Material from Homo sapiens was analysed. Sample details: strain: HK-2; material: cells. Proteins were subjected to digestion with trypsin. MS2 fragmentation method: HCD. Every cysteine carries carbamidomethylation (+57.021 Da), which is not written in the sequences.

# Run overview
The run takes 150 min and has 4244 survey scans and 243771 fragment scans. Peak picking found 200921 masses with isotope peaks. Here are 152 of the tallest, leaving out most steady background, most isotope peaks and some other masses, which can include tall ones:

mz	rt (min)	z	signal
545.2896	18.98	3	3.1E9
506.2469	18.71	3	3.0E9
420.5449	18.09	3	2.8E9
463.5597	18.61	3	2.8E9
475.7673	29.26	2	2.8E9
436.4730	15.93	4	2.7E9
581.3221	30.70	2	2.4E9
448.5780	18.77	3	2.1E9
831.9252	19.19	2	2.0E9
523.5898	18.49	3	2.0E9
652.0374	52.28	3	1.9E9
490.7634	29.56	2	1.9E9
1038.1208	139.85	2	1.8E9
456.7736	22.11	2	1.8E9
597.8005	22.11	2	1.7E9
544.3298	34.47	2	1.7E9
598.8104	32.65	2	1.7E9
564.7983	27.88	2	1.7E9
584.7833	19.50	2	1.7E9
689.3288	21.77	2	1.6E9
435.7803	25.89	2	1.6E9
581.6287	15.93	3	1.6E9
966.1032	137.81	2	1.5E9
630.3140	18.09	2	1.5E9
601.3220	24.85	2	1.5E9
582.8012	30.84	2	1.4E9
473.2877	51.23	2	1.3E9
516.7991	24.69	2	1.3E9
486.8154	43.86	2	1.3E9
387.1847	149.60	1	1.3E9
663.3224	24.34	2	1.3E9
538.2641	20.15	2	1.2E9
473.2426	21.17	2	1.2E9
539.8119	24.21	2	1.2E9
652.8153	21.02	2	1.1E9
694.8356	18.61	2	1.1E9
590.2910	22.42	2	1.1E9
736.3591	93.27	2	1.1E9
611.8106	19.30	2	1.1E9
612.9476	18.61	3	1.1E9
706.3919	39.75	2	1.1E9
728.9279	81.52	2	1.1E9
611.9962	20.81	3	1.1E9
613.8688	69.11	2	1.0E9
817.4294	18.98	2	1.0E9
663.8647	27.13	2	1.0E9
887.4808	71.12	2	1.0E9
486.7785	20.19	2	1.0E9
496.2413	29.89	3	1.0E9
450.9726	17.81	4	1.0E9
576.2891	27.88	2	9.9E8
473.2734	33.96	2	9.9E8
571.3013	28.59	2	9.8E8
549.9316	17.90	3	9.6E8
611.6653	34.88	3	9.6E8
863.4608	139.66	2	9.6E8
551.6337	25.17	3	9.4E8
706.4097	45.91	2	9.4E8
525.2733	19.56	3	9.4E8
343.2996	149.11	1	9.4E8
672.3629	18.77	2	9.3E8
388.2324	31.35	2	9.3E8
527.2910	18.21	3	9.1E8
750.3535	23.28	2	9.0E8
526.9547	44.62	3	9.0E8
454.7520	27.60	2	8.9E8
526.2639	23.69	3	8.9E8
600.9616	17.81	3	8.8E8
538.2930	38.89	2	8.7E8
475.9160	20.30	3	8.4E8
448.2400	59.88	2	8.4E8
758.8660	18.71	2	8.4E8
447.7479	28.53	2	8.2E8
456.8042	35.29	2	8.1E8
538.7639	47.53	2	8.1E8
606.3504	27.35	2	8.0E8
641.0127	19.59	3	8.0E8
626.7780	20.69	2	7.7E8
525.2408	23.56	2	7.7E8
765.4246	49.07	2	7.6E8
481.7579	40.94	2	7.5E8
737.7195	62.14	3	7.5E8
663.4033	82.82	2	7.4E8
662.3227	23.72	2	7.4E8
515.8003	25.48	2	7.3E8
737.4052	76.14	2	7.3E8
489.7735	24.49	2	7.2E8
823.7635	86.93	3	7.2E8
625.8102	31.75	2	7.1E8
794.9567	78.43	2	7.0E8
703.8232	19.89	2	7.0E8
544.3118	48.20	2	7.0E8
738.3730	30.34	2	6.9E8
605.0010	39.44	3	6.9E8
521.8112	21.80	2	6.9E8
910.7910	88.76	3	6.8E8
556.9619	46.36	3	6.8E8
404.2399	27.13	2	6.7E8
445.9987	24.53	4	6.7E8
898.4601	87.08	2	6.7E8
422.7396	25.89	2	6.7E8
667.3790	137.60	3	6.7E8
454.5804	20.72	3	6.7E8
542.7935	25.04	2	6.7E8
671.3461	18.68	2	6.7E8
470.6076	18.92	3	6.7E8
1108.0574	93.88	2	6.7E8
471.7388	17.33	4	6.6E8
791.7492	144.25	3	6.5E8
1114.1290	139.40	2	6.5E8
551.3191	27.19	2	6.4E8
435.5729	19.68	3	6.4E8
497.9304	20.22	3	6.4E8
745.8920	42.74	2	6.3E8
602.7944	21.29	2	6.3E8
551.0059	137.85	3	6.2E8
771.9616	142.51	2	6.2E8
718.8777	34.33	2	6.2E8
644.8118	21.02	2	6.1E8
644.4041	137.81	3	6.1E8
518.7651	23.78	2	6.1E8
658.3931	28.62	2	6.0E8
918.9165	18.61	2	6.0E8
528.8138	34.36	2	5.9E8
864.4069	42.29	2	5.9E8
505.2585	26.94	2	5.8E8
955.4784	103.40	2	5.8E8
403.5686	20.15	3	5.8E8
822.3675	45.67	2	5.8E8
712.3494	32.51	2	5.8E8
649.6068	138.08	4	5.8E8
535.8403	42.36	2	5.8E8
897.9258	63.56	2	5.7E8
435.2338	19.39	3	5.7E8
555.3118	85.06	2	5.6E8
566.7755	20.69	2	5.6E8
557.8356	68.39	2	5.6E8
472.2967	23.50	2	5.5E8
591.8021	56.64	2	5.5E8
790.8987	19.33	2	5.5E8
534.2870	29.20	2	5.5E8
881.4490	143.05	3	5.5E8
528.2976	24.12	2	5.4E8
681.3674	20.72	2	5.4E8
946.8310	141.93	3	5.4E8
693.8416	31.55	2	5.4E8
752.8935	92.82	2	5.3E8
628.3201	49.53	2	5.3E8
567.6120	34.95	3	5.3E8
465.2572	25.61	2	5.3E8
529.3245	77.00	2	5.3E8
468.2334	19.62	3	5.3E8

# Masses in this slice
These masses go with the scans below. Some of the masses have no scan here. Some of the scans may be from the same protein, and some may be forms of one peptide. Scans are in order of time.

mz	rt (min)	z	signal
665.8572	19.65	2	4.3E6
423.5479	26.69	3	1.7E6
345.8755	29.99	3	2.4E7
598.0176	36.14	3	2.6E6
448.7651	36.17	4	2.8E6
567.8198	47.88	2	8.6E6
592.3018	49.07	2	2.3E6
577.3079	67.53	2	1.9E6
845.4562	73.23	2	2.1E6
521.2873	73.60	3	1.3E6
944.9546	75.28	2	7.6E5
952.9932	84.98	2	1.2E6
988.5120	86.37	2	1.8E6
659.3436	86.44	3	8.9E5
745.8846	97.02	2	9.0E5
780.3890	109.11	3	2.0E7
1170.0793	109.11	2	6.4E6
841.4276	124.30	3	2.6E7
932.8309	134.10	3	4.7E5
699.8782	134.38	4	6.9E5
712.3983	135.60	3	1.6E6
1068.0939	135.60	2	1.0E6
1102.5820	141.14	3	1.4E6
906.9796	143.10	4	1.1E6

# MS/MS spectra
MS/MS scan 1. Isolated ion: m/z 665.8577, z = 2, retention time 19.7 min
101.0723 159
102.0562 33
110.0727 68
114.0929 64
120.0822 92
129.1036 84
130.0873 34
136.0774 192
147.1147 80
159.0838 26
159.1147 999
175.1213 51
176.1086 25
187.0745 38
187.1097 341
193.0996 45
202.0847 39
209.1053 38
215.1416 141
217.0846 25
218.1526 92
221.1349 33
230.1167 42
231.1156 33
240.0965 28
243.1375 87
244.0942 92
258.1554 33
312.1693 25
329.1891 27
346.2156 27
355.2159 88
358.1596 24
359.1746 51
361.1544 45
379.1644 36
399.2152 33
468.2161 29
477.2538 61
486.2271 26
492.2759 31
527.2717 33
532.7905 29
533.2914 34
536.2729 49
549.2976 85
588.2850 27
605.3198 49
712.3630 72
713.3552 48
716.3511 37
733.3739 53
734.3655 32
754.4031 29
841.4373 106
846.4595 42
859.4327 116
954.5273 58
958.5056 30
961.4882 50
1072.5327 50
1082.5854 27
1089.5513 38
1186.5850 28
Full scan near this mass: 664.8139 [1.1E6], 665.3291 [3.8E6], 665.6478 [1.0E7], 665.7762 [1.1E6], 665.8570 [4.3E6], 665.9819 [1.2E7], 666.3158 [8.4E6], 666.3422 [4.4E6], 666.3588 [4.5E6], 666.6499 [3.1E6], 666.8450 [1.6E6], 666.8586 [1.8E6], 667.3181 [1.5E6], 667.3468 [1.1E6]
Peak annotations:
175.1213 → y1
399.2152 → y3
527.2717 → y4
754.4031 → y6
841.4373 → y7
954.5273 → y8
1082.5854 → y9
312.1693 → y5-NH3(2+)
532.7905 → y9-H2O(2+)
231.1156 → b2-H2O
359.1746 → b3-H2O
221.1349 → a2
101.0723 → imm Q
110.0727 → imm H
120.0822 → imm F
533.2914 → y9-H2O(2+) 13C
Hits:
1. FTQLSNLQSHR (highly likely, 90%)

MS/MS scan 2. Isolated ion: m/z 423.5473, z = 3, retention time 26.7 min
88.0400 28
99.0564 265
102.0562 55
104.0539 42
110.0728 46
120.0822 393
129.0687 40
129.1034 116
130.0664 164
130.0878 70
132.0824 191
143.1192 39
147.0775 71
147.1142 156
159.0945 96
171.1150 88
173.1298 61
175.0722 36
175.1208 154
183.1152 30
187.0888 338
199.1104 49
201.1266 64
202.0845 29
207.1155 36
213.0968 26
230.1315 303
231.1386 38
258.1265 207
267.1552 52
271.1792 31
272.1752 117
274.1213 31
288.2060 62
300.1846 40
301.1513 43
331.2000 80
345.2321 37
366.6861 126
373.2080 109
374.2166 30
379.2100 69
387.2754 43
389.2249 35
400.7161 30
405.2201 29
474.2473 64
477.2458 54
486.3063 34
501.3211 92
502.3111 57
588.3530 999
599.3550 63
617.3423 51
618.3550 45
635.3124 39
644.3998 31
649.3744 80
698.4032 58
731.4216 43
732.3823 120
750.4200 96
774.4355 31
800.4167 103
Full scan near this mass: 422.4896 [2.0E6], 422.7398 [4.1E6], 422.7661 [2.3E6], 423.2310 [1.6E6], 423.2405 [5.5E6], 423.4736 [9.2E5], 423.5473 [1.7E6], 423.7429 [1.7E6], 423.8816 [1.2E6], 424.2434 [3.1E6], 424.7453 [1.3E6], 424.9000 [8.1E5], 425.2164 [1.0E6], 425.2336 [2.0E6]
Peak annotations:
147.1142 → y1
171.1150 → y3(2+)
800.4167 → y7
400.7161 → y7(2+)
474.2473 → y8(2+)
175.0722 → b2
129.1034 → y1-H2O
130.0878 → y1-NH3
147.0775 → a2
88.0400 → imm D
104.0539 → imm M
120.0822 → imm F
Hits:
1. SSFFGMDRPPK (more likely than not, 70%)
2. none of these (less likely, 30%)

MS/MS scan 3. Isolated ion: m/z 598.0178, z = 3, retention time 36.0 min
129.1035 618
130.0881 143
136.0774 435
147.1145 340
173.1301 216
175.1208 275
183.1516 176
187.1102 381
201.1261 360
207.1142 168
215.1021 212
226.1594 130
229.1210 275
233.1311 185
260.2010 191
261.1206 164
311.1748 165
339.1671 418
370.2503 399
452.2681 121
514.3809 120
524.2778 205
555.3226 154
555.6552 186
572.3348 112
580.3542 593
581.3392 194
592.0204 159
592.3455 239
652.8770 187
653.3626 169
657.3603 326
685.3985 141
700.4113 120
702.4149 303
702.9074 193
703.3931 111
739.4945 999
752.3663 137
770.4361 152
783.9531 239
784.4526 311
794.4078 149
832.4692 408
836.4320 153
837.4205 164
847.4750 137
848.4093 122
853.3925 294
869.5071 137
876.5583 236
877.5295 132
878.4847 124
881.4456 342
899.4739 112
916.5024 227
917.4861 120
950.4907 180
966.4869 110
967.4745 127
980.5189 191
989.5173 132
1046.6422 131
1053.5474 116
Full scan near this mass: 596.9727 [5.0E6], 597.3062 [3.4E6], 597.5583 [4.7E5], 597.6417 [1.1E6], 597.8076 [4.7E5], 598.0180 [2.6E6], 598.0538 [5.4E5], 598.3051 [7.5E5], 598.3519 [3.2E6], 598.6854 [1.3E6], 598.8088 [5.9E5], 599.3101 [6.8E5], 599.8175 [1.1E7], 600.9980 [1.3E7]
Peak annotations:
175.1208 → y1
514.3809 → y4
739.4945 → y6
370.2503 → y6(2+)
876.5583 → y7
1046.6422 → y9
652.8770 → y11(2+)
702.4149 → y12(2+)
783.9531 → y13(2+)
832.4692 → y14(2+)
555.3226 → y14(3+)
226.1594 → b2
916.5024 → b8
1053.5474 → b9
899.4739 → b8-NH3
592.0204 → precursor-H2O(3+)
592.3455 → precursor-NH3(3+)
136.0774 → imm Y
555.6552 → y14(3+) 13C
784.4526 → y13(2+) 13C
Hits:
1. KPYVEEGLHPQIIIR (almost certain, 99%)

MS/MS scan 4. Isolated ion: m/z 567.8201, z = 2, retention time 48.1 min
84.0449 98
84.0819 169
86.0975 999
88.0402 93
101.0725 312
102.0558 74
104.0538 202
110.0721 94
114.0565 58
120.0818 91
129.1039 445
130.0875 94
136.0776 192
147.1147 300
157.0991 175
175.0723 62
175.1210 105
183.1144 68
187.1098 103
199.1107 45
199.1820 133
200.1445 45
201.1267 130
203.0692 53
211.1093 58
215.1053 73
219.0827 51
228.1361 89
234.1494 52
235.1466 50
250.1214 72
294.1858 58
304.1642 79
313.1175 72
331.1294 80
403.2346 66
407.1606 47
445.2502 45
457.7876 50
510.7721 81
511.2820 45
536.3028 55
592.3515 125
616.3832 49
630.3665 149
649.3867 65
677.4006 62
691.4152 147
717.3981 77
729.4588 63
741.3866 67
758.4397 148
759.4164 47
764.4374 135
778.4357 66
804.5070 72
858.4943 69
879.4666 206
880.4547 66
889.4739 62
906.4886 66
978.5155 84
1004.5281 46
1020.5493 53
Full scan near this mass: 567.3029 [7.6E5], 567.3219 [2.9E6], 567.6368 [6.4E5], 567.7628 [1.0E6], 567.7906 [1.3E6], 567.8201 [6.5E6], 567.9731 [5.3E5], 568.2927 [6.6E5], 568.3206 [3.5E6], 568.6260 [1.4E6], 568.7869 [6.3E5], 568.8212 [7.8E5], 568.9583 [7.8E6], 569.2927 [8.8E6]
Peak annotations:
147.1147 → y1
294.1858 → y2
592.3515 → y6
691.4152 → y7
804.5070 → y8
203.0692 → b2
331.1294 → b3
129.1039 → y1-H2O
130.0875 → y1-NH3
313.1175 → b3-H2O
88.0402 → a1
175.0723 → a2
228.1361 → int. VAG
84.0449 → imm Q-NH3
84.0819 → imm K-NH3
86.0975 → imm L/I
101.0725 → imm Q
120.0818 → imm F
Hits:
1. DSQLVAGVAFK (almost certain, 99%)

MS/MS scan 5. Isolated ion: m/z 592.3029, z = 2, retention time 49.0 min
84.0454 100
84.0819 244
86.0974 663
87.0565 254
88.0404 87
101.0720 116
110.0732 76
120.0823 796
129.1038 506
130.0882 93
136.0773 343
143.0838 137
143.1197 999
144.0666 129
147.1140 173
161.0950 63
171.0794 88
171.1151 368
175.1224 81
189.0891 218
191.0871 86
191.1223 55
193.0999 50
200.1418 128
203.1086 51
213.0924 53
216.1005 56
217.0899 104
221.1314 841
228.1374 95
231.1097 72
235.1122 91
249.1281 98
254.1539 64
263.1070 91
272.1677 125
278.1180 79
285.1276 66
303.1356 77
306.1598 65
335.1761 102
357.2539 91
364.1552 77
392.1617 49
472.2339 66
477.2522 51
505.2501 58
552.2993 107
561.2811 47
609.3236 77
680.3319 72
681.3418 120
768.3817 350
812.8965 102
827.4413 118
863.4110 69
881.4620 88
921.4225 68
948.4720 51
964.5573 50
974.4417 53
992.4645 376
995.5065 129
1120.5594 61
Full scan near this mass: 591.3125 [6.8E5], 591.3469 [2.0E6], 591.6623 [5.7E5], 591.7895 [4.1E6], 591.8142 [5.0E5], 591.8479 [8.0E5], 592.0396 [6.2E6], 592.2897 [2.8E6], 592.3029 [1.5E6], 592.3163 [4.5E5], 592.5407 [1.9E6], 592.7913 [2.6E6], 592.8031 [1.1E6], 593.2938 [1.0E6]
Peak annotations:
175.1224 → y1
306.1598 → y2
552.2993 → y4
681.3418 → y5
768.3817 → y6
881.4620 → y7
995.5065 → y8
189.0891 → b2
303.1356 → b3
171.0794 → b2-H2O
992.4645 → b9-NH3
161.0950 → a2
364.1552 → int. SEF
84.0454 → imm E-H2O
86.0974 → imm L/I
87.0565 → imm N
120.0823 → imm F
Hits:
1. STNLSEFVMR (almost certain, 99%)

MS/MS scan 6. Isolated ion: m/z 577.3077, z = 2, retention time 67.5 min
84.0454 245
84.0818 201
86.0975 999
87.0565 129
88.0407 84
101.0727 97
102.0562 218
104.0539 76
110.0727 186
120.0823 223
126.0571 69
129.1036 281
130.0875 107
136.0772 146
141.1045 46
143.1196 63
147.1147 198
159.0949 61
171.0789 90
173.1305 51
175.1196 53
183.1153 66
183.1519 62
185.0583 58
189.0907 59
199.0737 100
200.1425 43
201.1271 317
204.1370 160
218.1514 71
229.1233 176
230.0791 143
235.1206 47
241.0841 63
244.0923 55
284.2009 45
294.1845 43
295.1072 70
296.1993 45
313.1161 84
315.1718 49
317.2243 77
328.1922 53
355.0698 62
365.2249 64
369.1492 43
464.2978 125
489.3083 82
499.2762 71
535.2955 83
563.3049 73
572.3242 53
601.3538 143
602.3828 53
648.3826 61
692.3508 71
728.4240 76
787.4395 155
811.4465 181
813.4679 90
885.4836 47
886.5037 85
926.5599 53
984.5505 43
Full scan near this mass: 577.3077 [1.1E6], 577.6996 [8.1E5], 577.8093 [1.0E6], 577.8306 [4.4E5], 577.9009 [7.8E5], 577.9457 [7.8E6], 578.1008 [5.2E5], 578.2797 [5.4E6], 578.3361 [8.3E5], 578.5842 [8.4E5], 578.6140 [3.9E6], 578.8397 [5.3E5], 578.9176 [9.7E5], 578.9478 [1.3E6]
Peak annotations:
147.1147 → y1
535.2955 → y5
648.3826 → y6
811.4465 → y7
230.0791 → b3
129.1036 → y1-H2O
130.0875 → y1-NH3
88.0407 → a1
84.0818 → imm K-NH3
86.0975 → imm L/I
104.0539 → imm M
136.0772 → imm Y
Hits:
1. DGGIYIGSIMK (highly likely, 90%)

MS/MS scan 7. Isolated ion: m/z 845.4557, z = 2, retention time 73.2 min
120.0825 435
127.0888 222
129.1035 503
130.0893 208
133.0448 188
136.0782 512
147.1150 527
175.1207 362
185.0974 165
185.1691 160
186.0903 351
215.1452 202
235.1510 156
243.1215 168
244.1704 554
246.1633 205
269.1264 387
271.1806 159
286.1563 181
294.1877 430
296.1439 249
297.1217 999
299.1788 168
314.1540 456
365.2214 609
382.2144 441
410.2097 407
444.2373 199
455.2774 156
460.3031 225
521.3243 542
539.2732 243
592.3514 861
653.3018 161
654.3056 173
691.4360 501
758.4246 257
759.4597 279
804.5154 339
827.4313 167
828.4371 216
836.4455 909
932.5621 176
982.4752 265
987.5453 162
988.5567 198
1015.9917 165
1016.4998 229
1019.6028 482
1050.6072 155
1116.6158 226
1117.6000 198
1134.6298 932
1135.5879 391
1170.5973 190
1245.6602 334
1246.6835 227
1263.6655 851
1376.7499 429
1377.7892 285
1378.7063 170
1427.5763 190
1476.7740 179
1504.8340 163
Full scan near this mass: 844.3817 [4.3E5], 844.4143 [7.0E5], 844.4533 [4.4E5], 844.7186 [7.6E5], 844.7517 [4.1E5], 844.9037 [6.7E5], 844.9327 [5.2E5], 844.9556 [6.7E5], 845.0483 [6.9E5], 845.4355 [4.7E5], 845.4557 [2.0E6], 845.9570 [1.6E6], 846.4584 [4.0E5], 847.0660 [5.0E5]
Compared with scan 4, this peptide measures about 555.27 Da heavier. The peaks in common include scan 4's y1, y2, y6 and y8.
Peak annotations:
147.1150 → y1
294.1877 → y2
365.2214 → y3
592.3514 → y6
804.5154 → y8
932.5621 → y9
1019.6028 → y10
1134.6298 → y11
1263.6655 → y12
1376.7499 → y13
1504.8340 → y15
186.0903 → b2
314.1540 → b4
129.1035 → y1-H2O
130.0893 → y1-NH3
1116.6158 → y11-H2O
1117.6000 → y11-NH3
1245.6602 → y12-H2O
296.1439 → b4-H2O
297.1217 → b4-NH3
410.2097 → b5-NH3
653.3018 → b7-H2O
982.4752 → b10-NH3
1378.7063 → b15-H2O
286.1563 → a4
836.4455 → precursor-H2O(2+)
120.0825 → imm F
Hits:
1. QGGALEDSQLVAGVAFK (almost certain, 99%)

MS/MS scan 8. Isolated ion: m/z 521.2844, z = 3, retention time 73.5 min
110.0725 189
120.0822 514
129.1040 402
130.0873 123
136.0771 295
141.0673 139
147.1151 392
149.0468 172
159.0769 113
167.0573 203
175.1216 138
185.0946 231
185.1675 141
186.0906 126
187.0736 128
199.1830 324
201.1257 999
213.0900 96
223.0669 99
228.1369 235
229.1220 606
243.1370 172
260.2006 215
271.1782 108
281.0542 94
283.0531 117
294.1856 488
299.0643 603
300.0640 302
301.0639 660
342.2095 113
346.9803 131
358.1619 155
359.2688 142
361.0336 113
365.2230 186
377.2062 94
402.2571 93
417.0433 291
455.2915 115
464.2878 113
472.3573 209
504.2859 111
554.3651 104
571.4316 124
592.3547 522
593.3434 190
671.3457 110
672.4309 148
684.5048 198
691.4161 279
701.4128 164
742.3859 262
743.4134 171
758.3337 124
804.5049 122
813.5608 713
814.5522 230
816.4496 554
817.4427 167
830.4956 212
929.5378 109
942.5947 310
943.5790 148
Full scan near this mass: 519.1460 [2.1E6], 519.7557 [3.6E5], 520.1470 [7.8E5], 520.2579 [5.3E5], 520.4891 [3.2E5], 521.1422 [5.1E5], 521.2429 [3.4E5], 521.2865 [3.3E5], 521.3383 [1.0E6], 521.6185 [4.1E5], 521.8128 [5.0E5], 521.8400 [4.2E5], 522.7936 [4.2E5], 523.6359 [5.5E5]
Compared with scan 7, this peptide measures about 128.07 Da lighter. Recurring here: that scan's y1, y2, y3, y6 and y8. Shifted by that mass: scan 7's b4 to 186.0906 (b3 here).
Peak annotations:
147.1151 → y1
294.1856 → y2
365.2230 → y3
464.2878 → y4
592.3547 → y6
691.4161 → y7
804.5049 → y8
186.0906 → b3
758.3337 → b8
129.1040 → y1-H2O
130.0873 → y1-NH3
504.2859 → y5-NH3
228.1369 → int. VAG
120.0822 → imm F
Hits:
1. GGALEDSQLVAGVAFK (almost certain, 99%)

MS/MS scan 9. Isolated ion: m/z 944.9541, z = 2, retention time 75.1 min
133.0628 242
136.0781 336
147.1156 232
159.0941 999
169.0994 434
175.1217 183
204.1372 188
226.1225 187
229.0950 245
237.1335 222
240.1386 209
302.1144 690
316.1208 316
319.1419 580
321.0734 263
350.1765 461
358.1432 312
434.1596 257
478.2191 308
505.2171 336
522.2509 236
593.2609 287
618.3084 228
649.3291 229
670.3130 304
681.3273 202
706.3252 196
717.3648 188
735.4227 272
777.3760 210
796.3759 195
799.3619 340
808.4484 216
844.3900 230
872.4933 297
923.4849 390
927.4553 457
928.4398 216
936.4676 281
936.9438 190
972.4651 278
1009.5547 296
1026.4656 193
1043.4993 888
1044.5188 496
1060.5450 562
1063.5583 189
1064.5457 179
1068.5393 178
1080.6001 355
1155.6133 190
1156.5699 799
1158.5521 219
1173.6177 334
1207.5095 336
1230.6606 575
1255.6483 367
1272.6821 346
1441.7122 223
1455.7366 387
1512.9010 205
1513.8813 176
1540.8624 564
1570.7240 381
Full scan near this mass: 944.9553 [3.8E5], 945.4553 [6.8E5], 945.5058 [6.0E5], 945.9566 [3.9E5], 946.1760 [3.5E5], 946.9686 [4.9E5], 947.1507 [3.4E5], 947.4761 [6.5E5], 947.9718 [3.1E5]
Peak annotations:
133.0628 → y1
319.1419 → y2
237.1335 → b2
681.3273 → b6
844.3900 → b7
972.4651 → b8
1043.4993 → b9
522.2509 → b9(2+)
1156.5699 → b10
1255.6483 → b11
1441.7122 → b13
1570.7240 → b14
302.1144 → y2-NH3
478.2191 → b8-NH3(2+)
1026.4656 → b9-NH3
777.3760 → b14-NH3(2+)
136.0781 → imm Y
159.0941 → imm W
Hits:
1. VHTVEDYQAIVDAEWN (almost certain, 99%)

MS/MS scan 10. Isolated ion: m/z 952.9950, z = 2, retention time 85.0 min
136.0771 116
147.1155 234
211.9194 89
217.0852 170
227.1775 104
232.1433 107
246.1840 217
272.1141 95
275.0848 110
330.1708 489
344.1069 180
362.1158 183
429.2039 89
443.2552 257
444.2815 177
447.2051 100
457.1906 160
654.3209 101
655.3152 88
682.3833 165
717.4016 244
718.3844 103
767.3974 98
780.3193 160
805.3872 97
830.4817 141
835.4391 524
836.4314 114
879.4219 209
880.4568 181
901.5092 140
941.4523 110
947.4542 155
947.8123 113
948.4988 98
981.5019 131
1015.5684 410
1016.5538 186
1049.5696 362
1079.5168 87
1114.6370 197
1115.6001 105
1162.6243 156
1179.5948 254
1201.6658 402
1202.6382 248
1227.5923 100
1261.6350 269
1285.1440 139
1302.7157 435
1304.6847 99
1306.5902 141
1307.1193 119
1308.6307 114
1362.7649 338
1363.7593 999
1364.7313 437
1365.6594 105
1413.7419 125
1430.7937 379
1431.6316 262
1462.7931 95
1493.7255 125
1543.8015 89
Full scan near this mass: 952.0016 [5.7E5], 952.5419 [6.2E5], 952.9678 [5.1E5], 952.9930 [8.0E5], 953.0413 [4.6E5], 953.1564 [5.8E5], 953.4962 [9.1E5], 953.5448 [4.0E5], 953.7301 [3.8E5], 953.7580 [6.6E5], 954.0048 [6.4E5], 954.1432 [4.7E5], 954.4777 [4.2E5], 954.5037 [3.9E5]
Peak annotations:
232.1433 → y2
717.4016 → y7
830.4817 → y8
901.5092 → y9
1015.5684 → y10
1114.6370 → y11
1201.6658 → y12
1302.7157 → y13
1430.7937 → y14
275.0848 → b3
362.1158 → b4
1413.7419 → y14-NH3
344.1069 → b4-H2O
457.1906 → b5-H2O
Hits:
1. CGGSIQTSVNALSADVLGR (almost certain, 99%)

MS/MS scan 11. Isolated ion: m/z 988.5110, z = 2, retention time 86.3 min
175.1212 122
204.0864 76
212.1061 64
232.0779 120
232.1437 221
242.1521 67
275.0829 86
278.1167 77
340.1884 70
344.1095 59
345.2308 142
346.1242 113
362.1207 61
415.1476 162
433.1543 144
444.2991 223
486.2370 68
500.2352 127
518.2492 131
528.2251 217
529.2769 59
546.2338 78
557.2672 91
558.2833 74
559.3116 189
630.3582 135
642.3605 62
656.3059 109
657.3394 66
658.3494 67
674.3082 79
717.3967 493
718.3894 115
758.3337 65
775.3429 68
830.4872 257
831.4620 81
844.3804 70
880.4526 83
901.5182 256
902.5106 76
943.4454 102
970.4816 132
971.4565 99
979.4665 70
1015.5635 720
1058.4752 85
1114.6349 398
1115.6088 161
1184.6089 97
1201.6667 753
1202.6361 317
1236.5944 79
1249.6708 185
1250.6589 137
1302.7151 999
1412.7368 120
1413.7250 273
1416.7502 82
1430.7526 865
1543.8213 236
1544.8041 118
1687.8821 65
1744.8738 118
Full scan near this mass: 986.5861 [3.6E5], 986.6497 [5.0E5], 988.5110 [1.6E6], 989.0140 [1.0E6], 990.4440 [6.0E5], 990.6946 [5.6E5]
Relative to scan 10, this peptide measures about 71.03 Da heavier. Recurring here: scan 10's y2, y7, y8, y9, y10, y11, y12 and y13. Moved by the same mass: scan 10's b3 to 346.1242 (b4 here), b4 to 433.1543 (b5 here).
Peak annotations:
175.1212 → y1
232.1437 → y2
345.2308 → y3
444.2991 → y4
630.3582 → y6
717.3967 → y7
830.4872 → y8
901.5182 → y9
1015.5635 → y10
1114.6349 → y11
1201.6667 → y12
1302.7151 → y13
1430.7526 → y14
1687.8821 → y17
232.0779 → b2
346.1242 → b4
433.1543 → b5
546.2338 → b6
674.3082 → b7
775.3429 → b8
1744.8738 → b18
1412.7368 → y14-H2O
1413.7250 → y14-NH3
415.1476 → b5-H2O
528.2251 → b6-H2O
758.3337 → b8-NH3
844.3804 → b9-H2O
943.4454 → b10-H2O
1058.4752 → b11-NH3
242.1521 → int. IQ
275.0829 → int. CGG
Hits:
1. ACGGSIQTSVNALSADVLGR (almost certain, 99%)

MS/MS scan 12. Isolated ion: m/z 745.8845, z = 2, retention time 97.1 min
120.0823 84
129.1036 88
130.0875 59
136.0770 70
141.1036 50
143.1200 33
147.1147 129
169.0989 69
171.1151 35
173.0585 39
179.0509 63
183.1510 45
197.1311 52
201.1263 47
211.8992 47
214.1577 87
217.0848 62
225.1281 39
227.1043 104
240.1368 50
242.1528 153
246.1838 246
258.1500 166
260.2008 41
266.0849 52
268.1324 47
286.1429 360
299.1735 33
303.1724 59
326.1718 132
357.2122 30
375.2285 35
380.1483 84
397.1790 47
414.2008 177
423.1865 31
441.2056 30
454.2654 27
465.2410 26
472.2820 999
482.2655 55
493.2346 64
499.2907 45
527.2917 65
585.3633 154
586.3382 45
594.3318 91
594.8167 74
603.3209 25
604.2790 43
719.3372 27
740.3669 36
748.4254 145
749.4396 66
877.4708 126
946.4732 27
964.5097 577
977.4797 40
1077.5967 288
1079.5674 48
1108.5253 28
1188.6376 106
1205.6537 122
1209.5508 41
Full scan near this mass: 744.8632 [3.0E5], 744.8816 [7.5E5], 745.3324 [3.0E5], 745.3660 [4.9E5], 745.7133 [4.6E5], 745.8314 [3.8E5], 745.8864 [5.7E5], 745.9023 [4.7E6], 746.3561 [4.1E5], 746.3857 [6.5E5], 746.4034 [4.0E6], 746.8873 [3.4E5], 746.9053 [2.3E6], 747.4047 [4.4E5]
Peak annotations:
147.1147 → y1
260.2008 → y2
375.2285 → y3
472.2820 → y4
585.3633 → y5
977.4797 → y8
1108.5253 → y9
1209.5508 → y10
169.0989 → b2
129.1036 → y1-H2O
130.0875 → y1-NH3
357.2122 → y3-H2O
454.2654 → y4-H2O
141.1036 → a2
326.1718 → int. LPD
Hits:
1. APLTMTMCLPDLK (almost certain, 99%)

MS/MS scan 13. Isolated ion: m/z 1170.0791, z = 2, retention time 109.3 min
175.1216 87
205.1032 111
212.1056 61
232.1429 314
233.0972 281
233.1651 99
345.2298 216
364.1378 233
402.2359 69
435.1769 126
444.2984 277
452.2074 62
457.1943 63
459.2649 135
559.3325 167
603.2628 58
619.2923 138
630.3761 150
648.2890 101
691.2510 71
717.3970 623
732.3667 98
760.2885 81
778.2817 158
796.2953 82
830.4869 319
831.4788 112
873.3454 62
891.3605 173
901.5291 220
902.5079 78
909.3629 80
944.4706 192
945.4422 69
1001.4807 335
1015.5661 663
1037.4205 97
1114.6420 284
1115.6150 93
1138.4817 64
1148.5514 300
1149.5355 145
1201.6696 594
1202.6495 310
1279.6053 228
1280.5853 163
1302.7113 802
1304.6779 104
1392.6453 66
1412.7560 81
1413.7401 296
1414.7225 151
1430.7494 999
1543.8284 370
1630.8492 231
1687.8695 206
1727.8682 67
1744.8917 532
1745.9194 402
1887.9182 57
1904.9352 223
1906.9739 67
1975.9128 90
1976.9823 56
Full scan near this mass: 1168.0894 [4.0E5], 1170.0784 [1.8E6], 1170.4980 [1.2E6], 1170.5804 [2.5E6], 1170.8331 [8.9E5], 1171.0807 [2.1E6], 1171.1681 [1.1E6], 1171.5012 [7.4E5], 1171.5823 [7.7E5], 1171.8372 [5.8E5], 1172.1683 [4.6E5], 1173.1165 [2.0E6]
Against scan 11, this peptide measures about 363.14 Da heavier. Recurring here: scan 11's y8, y9, y10, y11, y12, y13, y14 and y17. Shifted by that mass: scan 11's b5 to 796.2953 (b8 here), b6 to 909.3629 (b9 here), b8 to 1138.4817 (b11 here).
Peak annotations:
175.1216 → y1
232.1429 → y2
345.2298 → y3
444.2984 → y4
559.3325 → y5
717.3970 → y7
830.4869 → y8
901.5291 → y9
1015.5661 → y10
1114.6420 → y11
1201.6696 → y12
1302.7113 → y13
1430.7494 → y14
1543.8284 → y15
1630.8492 → y16
1687.8695 → y17
1744.8917 → y18
1904.9352 → y19
233.0972 → b2
364.1378 → b3
435.1769 → b4
796.2953 → b8
909.3629 → b9
1037.4205 → b10
1138.4817 → b11
1412.7560 → y14-H2O
1413.7401 → y14-NH3
1727.8682 → y18-NH3
1887.9182 → y19-NH3
944.4706 → y19-NH3(2+)
691.2510 → b7-H2O
778.2817 → b8-H2O
891.3605 → b9-H2O
205.1032 → a2
Hits:
1. TMMACGGSIQTSVNALSADVLGR (almost certain, 99%)

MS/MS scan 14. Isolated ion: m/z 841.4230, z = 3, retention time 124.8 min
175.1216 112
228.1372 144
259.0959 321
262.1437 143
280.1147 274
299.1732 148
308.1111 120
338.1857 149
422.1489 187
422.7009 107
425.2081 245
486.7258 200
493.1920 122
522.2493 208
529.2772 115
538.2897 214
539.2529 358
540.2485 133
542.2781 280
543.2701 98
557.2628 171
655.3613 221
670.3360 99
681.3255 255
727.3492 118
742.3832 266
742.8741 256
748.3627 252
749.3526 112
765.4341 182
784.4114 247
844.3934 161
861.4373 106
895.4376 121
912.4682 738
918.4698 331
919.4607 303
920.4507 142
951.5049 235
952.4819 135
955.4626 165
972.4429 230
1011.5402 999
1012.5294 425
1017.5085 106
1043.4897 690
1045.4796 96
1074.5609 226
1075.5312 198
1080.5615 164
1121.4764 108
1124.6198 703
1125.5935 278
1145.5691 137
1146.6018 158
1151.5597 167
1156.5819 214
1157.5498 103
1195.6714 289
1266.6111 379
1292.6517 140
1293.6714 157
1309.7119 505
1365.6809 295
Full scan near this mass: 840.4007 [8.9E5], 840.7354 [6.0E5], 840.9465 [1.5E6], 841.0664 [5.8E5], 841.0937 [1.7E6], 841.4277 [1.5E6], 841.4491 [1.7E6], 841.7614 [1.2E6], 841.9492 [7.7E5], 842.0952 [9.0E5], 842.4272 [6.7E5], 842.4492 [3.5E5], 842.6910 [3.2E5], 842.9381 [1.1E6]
Peak annotations:
262.1437 → y2
425.2081 → y3
538.2897 → y4
951.5049 → y7
1080.5615 → y8
1266.6111 → y10
1365.6809 → y11
338.1857 → b3
681.3255 → b6
844.3934 → b7
422.7009 → b7(2+)
972.4429 → b8
486.7258 → b8(2+)
1043.4897 → b9
522.2493 → b9(2+)
1156.5819 → b10
912.4682 → y15-NH3(2+)
Hits:
1. VHTVEDYQAIVDAEWNILYDK picked at isotope +1 (highly likely, 90%)

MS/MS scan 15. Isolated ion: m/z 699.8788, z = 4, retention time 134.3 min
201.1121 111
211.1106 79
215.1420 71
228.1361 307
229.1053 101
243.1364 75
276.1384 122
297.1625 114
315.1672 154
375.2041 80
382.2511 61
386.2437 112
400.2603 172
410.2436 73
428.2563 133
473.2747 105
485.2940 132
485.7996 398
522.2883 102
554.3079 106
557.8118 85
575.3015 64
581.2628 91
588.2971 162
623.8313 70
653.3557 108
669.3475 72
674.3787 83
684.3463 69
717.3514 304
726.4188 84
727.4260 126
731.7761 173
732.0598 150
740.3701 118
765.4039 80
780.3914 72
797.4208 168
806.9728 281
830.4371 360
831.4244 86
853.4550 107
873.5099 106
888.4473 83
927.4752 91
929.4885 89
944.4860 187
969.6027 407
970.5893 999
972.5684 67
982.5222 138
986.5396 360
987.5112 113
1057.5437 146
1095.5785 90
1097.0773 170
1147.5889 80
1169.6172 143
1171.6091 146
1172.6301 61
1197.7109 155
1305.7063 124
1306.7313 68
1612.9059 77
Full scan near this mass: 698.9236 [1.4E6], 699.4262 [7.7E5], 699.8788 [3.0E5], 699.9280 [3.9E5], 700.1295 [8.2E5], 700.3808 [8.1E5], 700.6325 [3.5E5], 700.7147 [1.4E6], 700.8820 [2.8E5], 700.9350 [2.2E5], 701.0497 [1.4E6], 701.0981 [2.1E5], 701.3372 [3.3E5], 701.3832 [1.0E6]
Peak annotations:
554.3079 → y4
740.3701 → y6
853.4550 → y7
1095.5785 → y9
1305.7063 → y11
653.3557 → y11(2+)
1612.9059 → y14
1097.0773 → y20(2+)
1147.5889 → y21(2+)
765.4039 → y21(3+)
228.1361 → b2
375.2041 → b3
211.1106 → b2-NH3
684.3463 → b6-NH3
Hits:
1. LNFQTPGMASHPPIPILELADHIER (highly likely, 90%)
Another precursor seems to contribute: LAGGNDVGIFVAGVLEDSPAAK, charge 3, m/z 700.71; its peaks: y5 473.2747, y6 588.2971, b9 797.4208, y9 929.4885, b10 944.4860, b13 1171.6091

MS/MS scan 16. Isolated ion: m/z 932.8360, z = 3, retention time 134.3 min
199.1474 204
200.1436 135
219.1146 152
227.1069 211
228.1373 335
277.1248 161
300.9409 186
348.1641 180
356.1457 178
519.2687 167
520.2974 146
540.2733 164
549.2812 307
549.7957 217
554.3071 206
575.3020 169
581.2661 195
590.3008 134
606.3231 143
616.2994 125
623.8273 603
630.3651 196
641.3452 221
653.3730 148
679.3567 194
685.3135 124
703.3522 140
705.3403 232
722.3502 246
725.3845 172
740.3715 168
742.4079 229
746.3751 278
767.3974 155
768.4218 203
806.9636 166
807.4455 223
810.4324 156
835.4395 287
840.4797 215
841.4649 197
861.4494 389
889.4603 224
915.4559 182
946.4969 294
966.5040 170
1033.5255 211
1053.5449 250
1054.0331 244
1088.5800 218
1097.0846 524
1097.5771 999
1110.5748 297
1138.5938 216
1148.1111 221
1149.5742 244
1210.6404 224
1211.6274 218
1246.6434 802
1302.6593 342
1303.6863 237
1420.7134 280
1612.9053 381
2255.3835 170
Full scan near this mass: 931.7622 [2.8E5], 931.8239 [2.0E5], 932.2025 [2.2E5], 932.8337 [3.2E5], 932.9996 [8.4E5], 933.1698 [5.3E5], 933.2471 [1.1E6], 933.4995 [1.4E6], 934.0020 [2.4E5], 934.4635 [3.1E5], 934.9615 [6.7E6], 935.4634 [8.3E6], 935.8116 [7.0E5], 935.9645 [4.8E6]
The same neutral mass as scan 15, in a different charge state and at about the same time. Shared peaks include scan 15's b2, y4, y6, y14 and y20(2+).
Peak annotations:
554.3071 → y4
740.3715 → y6
653.3730 → y11(2+)
1612.9053 → y14
806.9636 → y14(2+)
1097.0846 → y20(2+)
1211.6274 → y22(2+)
228.1373 → b2
746.3751 → b14(2+)
722.3502 → y6-H2O
835.4395 → y7-H2O
1088.5800 → y20-NH3(2+)
1138.5938 → y21-H2O(2+)
1302.6593 → b24-H2O(2+)
1097.5771 → y20(2+) 13C
Hits:
1. LNFQTPGMASHPPIPILELADHIER (highly likely, 90%)

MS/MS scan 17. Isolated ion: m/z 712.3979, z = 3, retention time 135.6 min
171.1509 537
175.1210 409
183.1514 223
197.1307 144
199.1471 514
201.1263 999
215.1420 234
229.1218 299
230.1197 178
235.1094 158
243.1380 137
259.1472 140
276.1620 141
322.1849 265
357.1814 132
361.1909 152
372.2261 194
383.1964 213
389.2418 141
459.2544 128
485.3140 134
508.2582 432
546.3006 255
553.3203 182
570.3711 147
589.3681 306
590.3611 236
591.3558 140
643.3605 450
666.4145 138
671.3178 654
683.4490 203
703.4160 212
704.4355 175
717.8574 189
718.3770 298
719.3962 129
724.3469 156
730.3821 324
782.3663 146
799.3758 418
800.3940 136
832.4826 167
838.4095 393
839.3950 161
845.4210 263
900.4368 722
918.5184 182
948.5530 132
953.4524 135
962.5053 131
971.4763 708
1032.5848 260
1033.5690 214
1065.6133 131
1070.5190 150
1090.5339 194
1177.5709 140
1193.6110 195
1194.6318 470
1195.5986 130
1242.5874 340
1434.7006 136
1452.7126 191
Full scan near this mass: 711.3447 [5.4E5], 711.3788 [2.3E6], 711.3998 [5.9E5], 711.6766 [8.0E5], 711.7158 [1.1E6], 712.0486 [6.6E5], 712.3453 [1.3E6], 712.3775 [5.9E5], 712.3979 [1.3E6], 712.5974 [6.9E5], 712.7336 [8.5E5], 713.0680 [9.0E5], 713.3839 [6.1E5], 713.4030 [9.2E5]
Peak annotations:
175.1210 → y1
361.1909 → y3
508.2582 → y4
671.3178 → y5
799.3758 → y6
900.4368 → y7
971.4763 → y8
1070.5190 → y9
1242.5874 → y11
1452.7126 → y13
199.1471 → b2
570.3711 → b5
683.4490 → b6
1065.6133 → b10
782.3663 → y6-NH3
953.4524 → y8-H2O
1434.7006 → y13-H2O
717.8574 → y13-H2O(2+)
666.4145 → b6-NH3
171.1509 → a2
372.2261 → int. LSK(carb)
383.1964 → int. PIGD
485.3140 → int. LSK(carb)L
Hits:
1. VVLSK(carb)LPIGDVATQYFADR (highly likely, 90%)

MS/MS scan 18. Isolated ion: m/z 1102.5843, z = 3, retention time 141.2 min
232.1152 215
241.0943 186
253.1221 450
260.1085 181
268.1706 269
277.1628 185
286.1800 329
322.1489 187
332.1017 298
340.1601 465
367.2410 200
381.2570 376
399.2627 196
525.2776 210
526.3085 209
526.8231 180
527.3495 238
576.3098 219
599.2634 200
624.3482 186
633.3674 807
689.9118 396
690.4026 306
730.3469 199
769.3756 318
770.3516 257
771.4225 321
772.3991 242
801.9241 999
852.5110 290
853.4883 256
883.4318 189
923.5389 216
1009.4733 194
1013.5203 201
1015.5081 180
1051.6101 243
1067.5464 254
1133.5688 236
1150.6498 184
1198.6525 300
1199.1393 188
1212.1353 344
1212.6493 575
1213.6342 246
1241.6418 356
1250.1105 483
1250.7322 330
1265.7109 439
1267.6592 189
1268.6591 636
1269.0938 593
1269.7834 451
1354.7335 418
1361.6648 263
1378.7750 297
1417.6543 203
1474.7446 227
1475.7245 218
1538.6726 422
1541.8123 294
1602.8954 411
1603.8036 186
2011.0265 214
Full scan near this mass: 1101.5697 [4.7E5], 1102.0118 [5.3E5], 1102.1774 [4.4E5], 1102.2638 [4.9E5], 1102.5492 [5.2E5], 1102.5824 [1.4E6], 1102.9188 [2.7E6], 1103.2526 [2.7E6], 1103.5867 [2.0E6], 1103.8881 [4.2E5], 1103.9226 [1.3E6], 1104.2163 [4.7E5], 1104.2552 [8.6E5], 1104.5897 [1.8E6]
Peak annotations:
253.1221 → y2
1538.6726 → y14
1603.8036 → y29(2+)
286.1800 → b3
399.2627 → b4
527.3495 → b5
852.5110 → b8
923.5389 → b9
1051.6101 → b10
526.3085 → b10(2+)
1265.7109 → b12
633.3674 → b12(2+)
1378.7750 → b13
689.9118 → b13(2+)
771.4225 → b14(2+)
1212.1353 → b22(2+)
268.1706 → b3-H2O
381.2570 → b4-H2O
624.3482 → b12-H2O(2+)
1474.7446 → b27-H2O(2+)
332.1017 → int. GNC
Hits:
1. VVSLKPEVAQVDLYILGQADHFIGNCVSSF (highly likely, 90%)

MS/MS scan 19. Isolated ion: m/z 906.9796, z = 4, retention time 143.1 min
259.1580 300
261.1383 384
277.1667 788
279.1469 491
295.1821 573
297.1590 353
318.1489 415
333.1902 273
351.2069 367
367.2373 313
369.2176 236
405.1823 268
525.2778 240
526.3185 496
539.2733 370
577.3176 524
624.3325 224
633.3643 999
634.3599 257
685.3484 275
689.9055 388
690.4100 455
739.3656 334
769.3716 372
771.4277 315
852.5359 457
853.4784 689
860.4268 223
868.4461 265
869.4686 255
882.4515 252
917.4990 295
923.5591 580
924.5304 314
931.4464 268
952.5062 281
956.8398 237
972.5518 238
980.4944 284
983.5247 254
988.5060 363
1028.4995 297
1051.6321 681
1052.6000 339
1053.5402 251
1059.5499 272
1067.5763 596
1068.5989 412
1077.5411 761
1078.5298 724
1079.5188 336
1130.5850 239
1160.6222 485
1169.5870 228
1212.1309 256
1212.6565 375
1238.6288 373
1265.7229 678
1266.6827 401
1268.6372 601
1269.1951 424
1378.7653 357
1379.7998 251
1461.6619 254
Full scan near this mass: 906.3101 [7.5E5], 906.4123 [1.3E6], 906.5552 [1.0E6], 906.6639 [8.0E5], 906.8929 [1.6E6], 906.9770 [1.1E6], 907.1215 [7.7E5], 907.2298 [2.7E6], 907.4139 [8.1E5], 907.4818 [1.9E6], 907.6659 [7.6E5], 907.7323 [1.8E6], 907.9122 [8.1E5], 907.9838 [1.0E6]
Relative to scan 18, this peptide measures about 319.16 Da heavier. The peaks in common include that scan's b9, b10, b10(2+), b12, b12(2+), b13(2+), b14(2+) and b22(2+).
Peak annotations:
852.5359 → b8
923.5591 → b9
1051.6321 → b10
526.3185 → b10(2+)
1265.7229 → b12
633.3643 → b12(2+)
689.9055 → b13(2+)
771.4277 → b14(2+)
1212.1309 → b22(2+)
690.4100 → b13(2+) 13C
Hits:
1. VVSLKPEVAQVDLYILGQADHFIGNCVSSFTAF (about even, 60%)
2. none of these (about even, 40%)

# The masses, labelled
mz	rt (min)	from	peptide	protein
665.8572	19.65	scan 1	FTQLSNLQSHR	ZNF384
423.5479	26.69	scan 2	SSFFGMDRPPK (uncertain)	POFUT1, if the peptide is right
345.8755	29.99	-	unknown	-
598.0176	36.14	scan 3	KPYVEEGLHPQIIIR	CCT7
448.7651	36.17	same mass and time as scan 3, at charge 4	KPYVEEGLHPQIIIR	CCT7
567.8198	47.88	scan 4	DSQLVAGVAFK	CCT7
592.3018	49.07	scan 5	STNLSEFVMR	FASTKD5
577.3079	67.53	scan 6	DGGIYIGSIMK	DVL2 (or a close relative)
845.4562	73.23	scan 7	QGGALEDSQLVAGVAFK	CCT7
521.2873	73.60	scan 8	GGALEDSQLVAGVAFK	CCT7
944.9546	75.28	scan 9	VHTVEDYQAIVDAEWN	CCT7
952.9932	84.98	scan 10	CGGSIQTSVNALSADVLGR	CCT7
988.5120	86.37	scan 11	ACGGSIQTSVNALSADVLGR	CCT7
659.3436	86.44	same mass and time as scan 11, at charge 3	ACGGSIQTSVNALSADVLGR	CCT7
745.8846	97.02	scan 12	APLTMTMCLPDLK	POFUT1
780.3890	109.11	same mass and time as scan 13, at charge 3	TMMACGGSIQTSVNALSADVLGR	CCT7
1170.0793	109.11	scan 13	TMMACGGSIQTSVNALSADVLGR	CCT7
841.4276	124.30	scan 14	VHTVEDYQAIVDAEWNILYDK picked at isotope +1	CCT7
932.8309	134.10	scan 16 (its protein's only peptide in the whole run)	LNFQTPGMASHPPIPILELADHIER	PTPRD (rests on one peptide)
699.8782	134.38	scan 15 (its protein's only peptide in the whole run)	LNFQTPGMASHPPIPILELADHIER	PTPRD (rests on one peptide)
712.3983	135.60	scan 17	VVLSK(carb)LPIGDVATQYFADR	CCT7
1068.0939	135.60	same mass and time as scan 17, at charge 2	VVLSK(carb)LPIGDVATQYFADR	CCT7
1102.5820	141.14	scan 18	VVSLKPEVAQVDLYILGQADHFIGNCVSSF	POFUT1
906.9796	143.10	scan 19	VVSLKPEVAQVDLYILGQADHFIGNCVSSFTAF (uncertain)	POFUT1, if the peptide is right

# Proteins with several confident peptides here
- Scans 3, 4, 7, 8, 9, 10, 11, 13, 14 and 17: 10 peptides of T-complex protein 1 subunit eta (CCT7, Q99832). These scans cover residues 109-123, 201-217, 257-277, 288-306 and 322-344 of its 543 residues.
- Scans 12 and 18: 2 peptides of GDP-fucose protein O-fucosyltransferase 1 (POFUT1, Q9H488). These scans cover residues 276-288 and 329-358 of its 388 residues. Scans 2 and 19 may belong here too.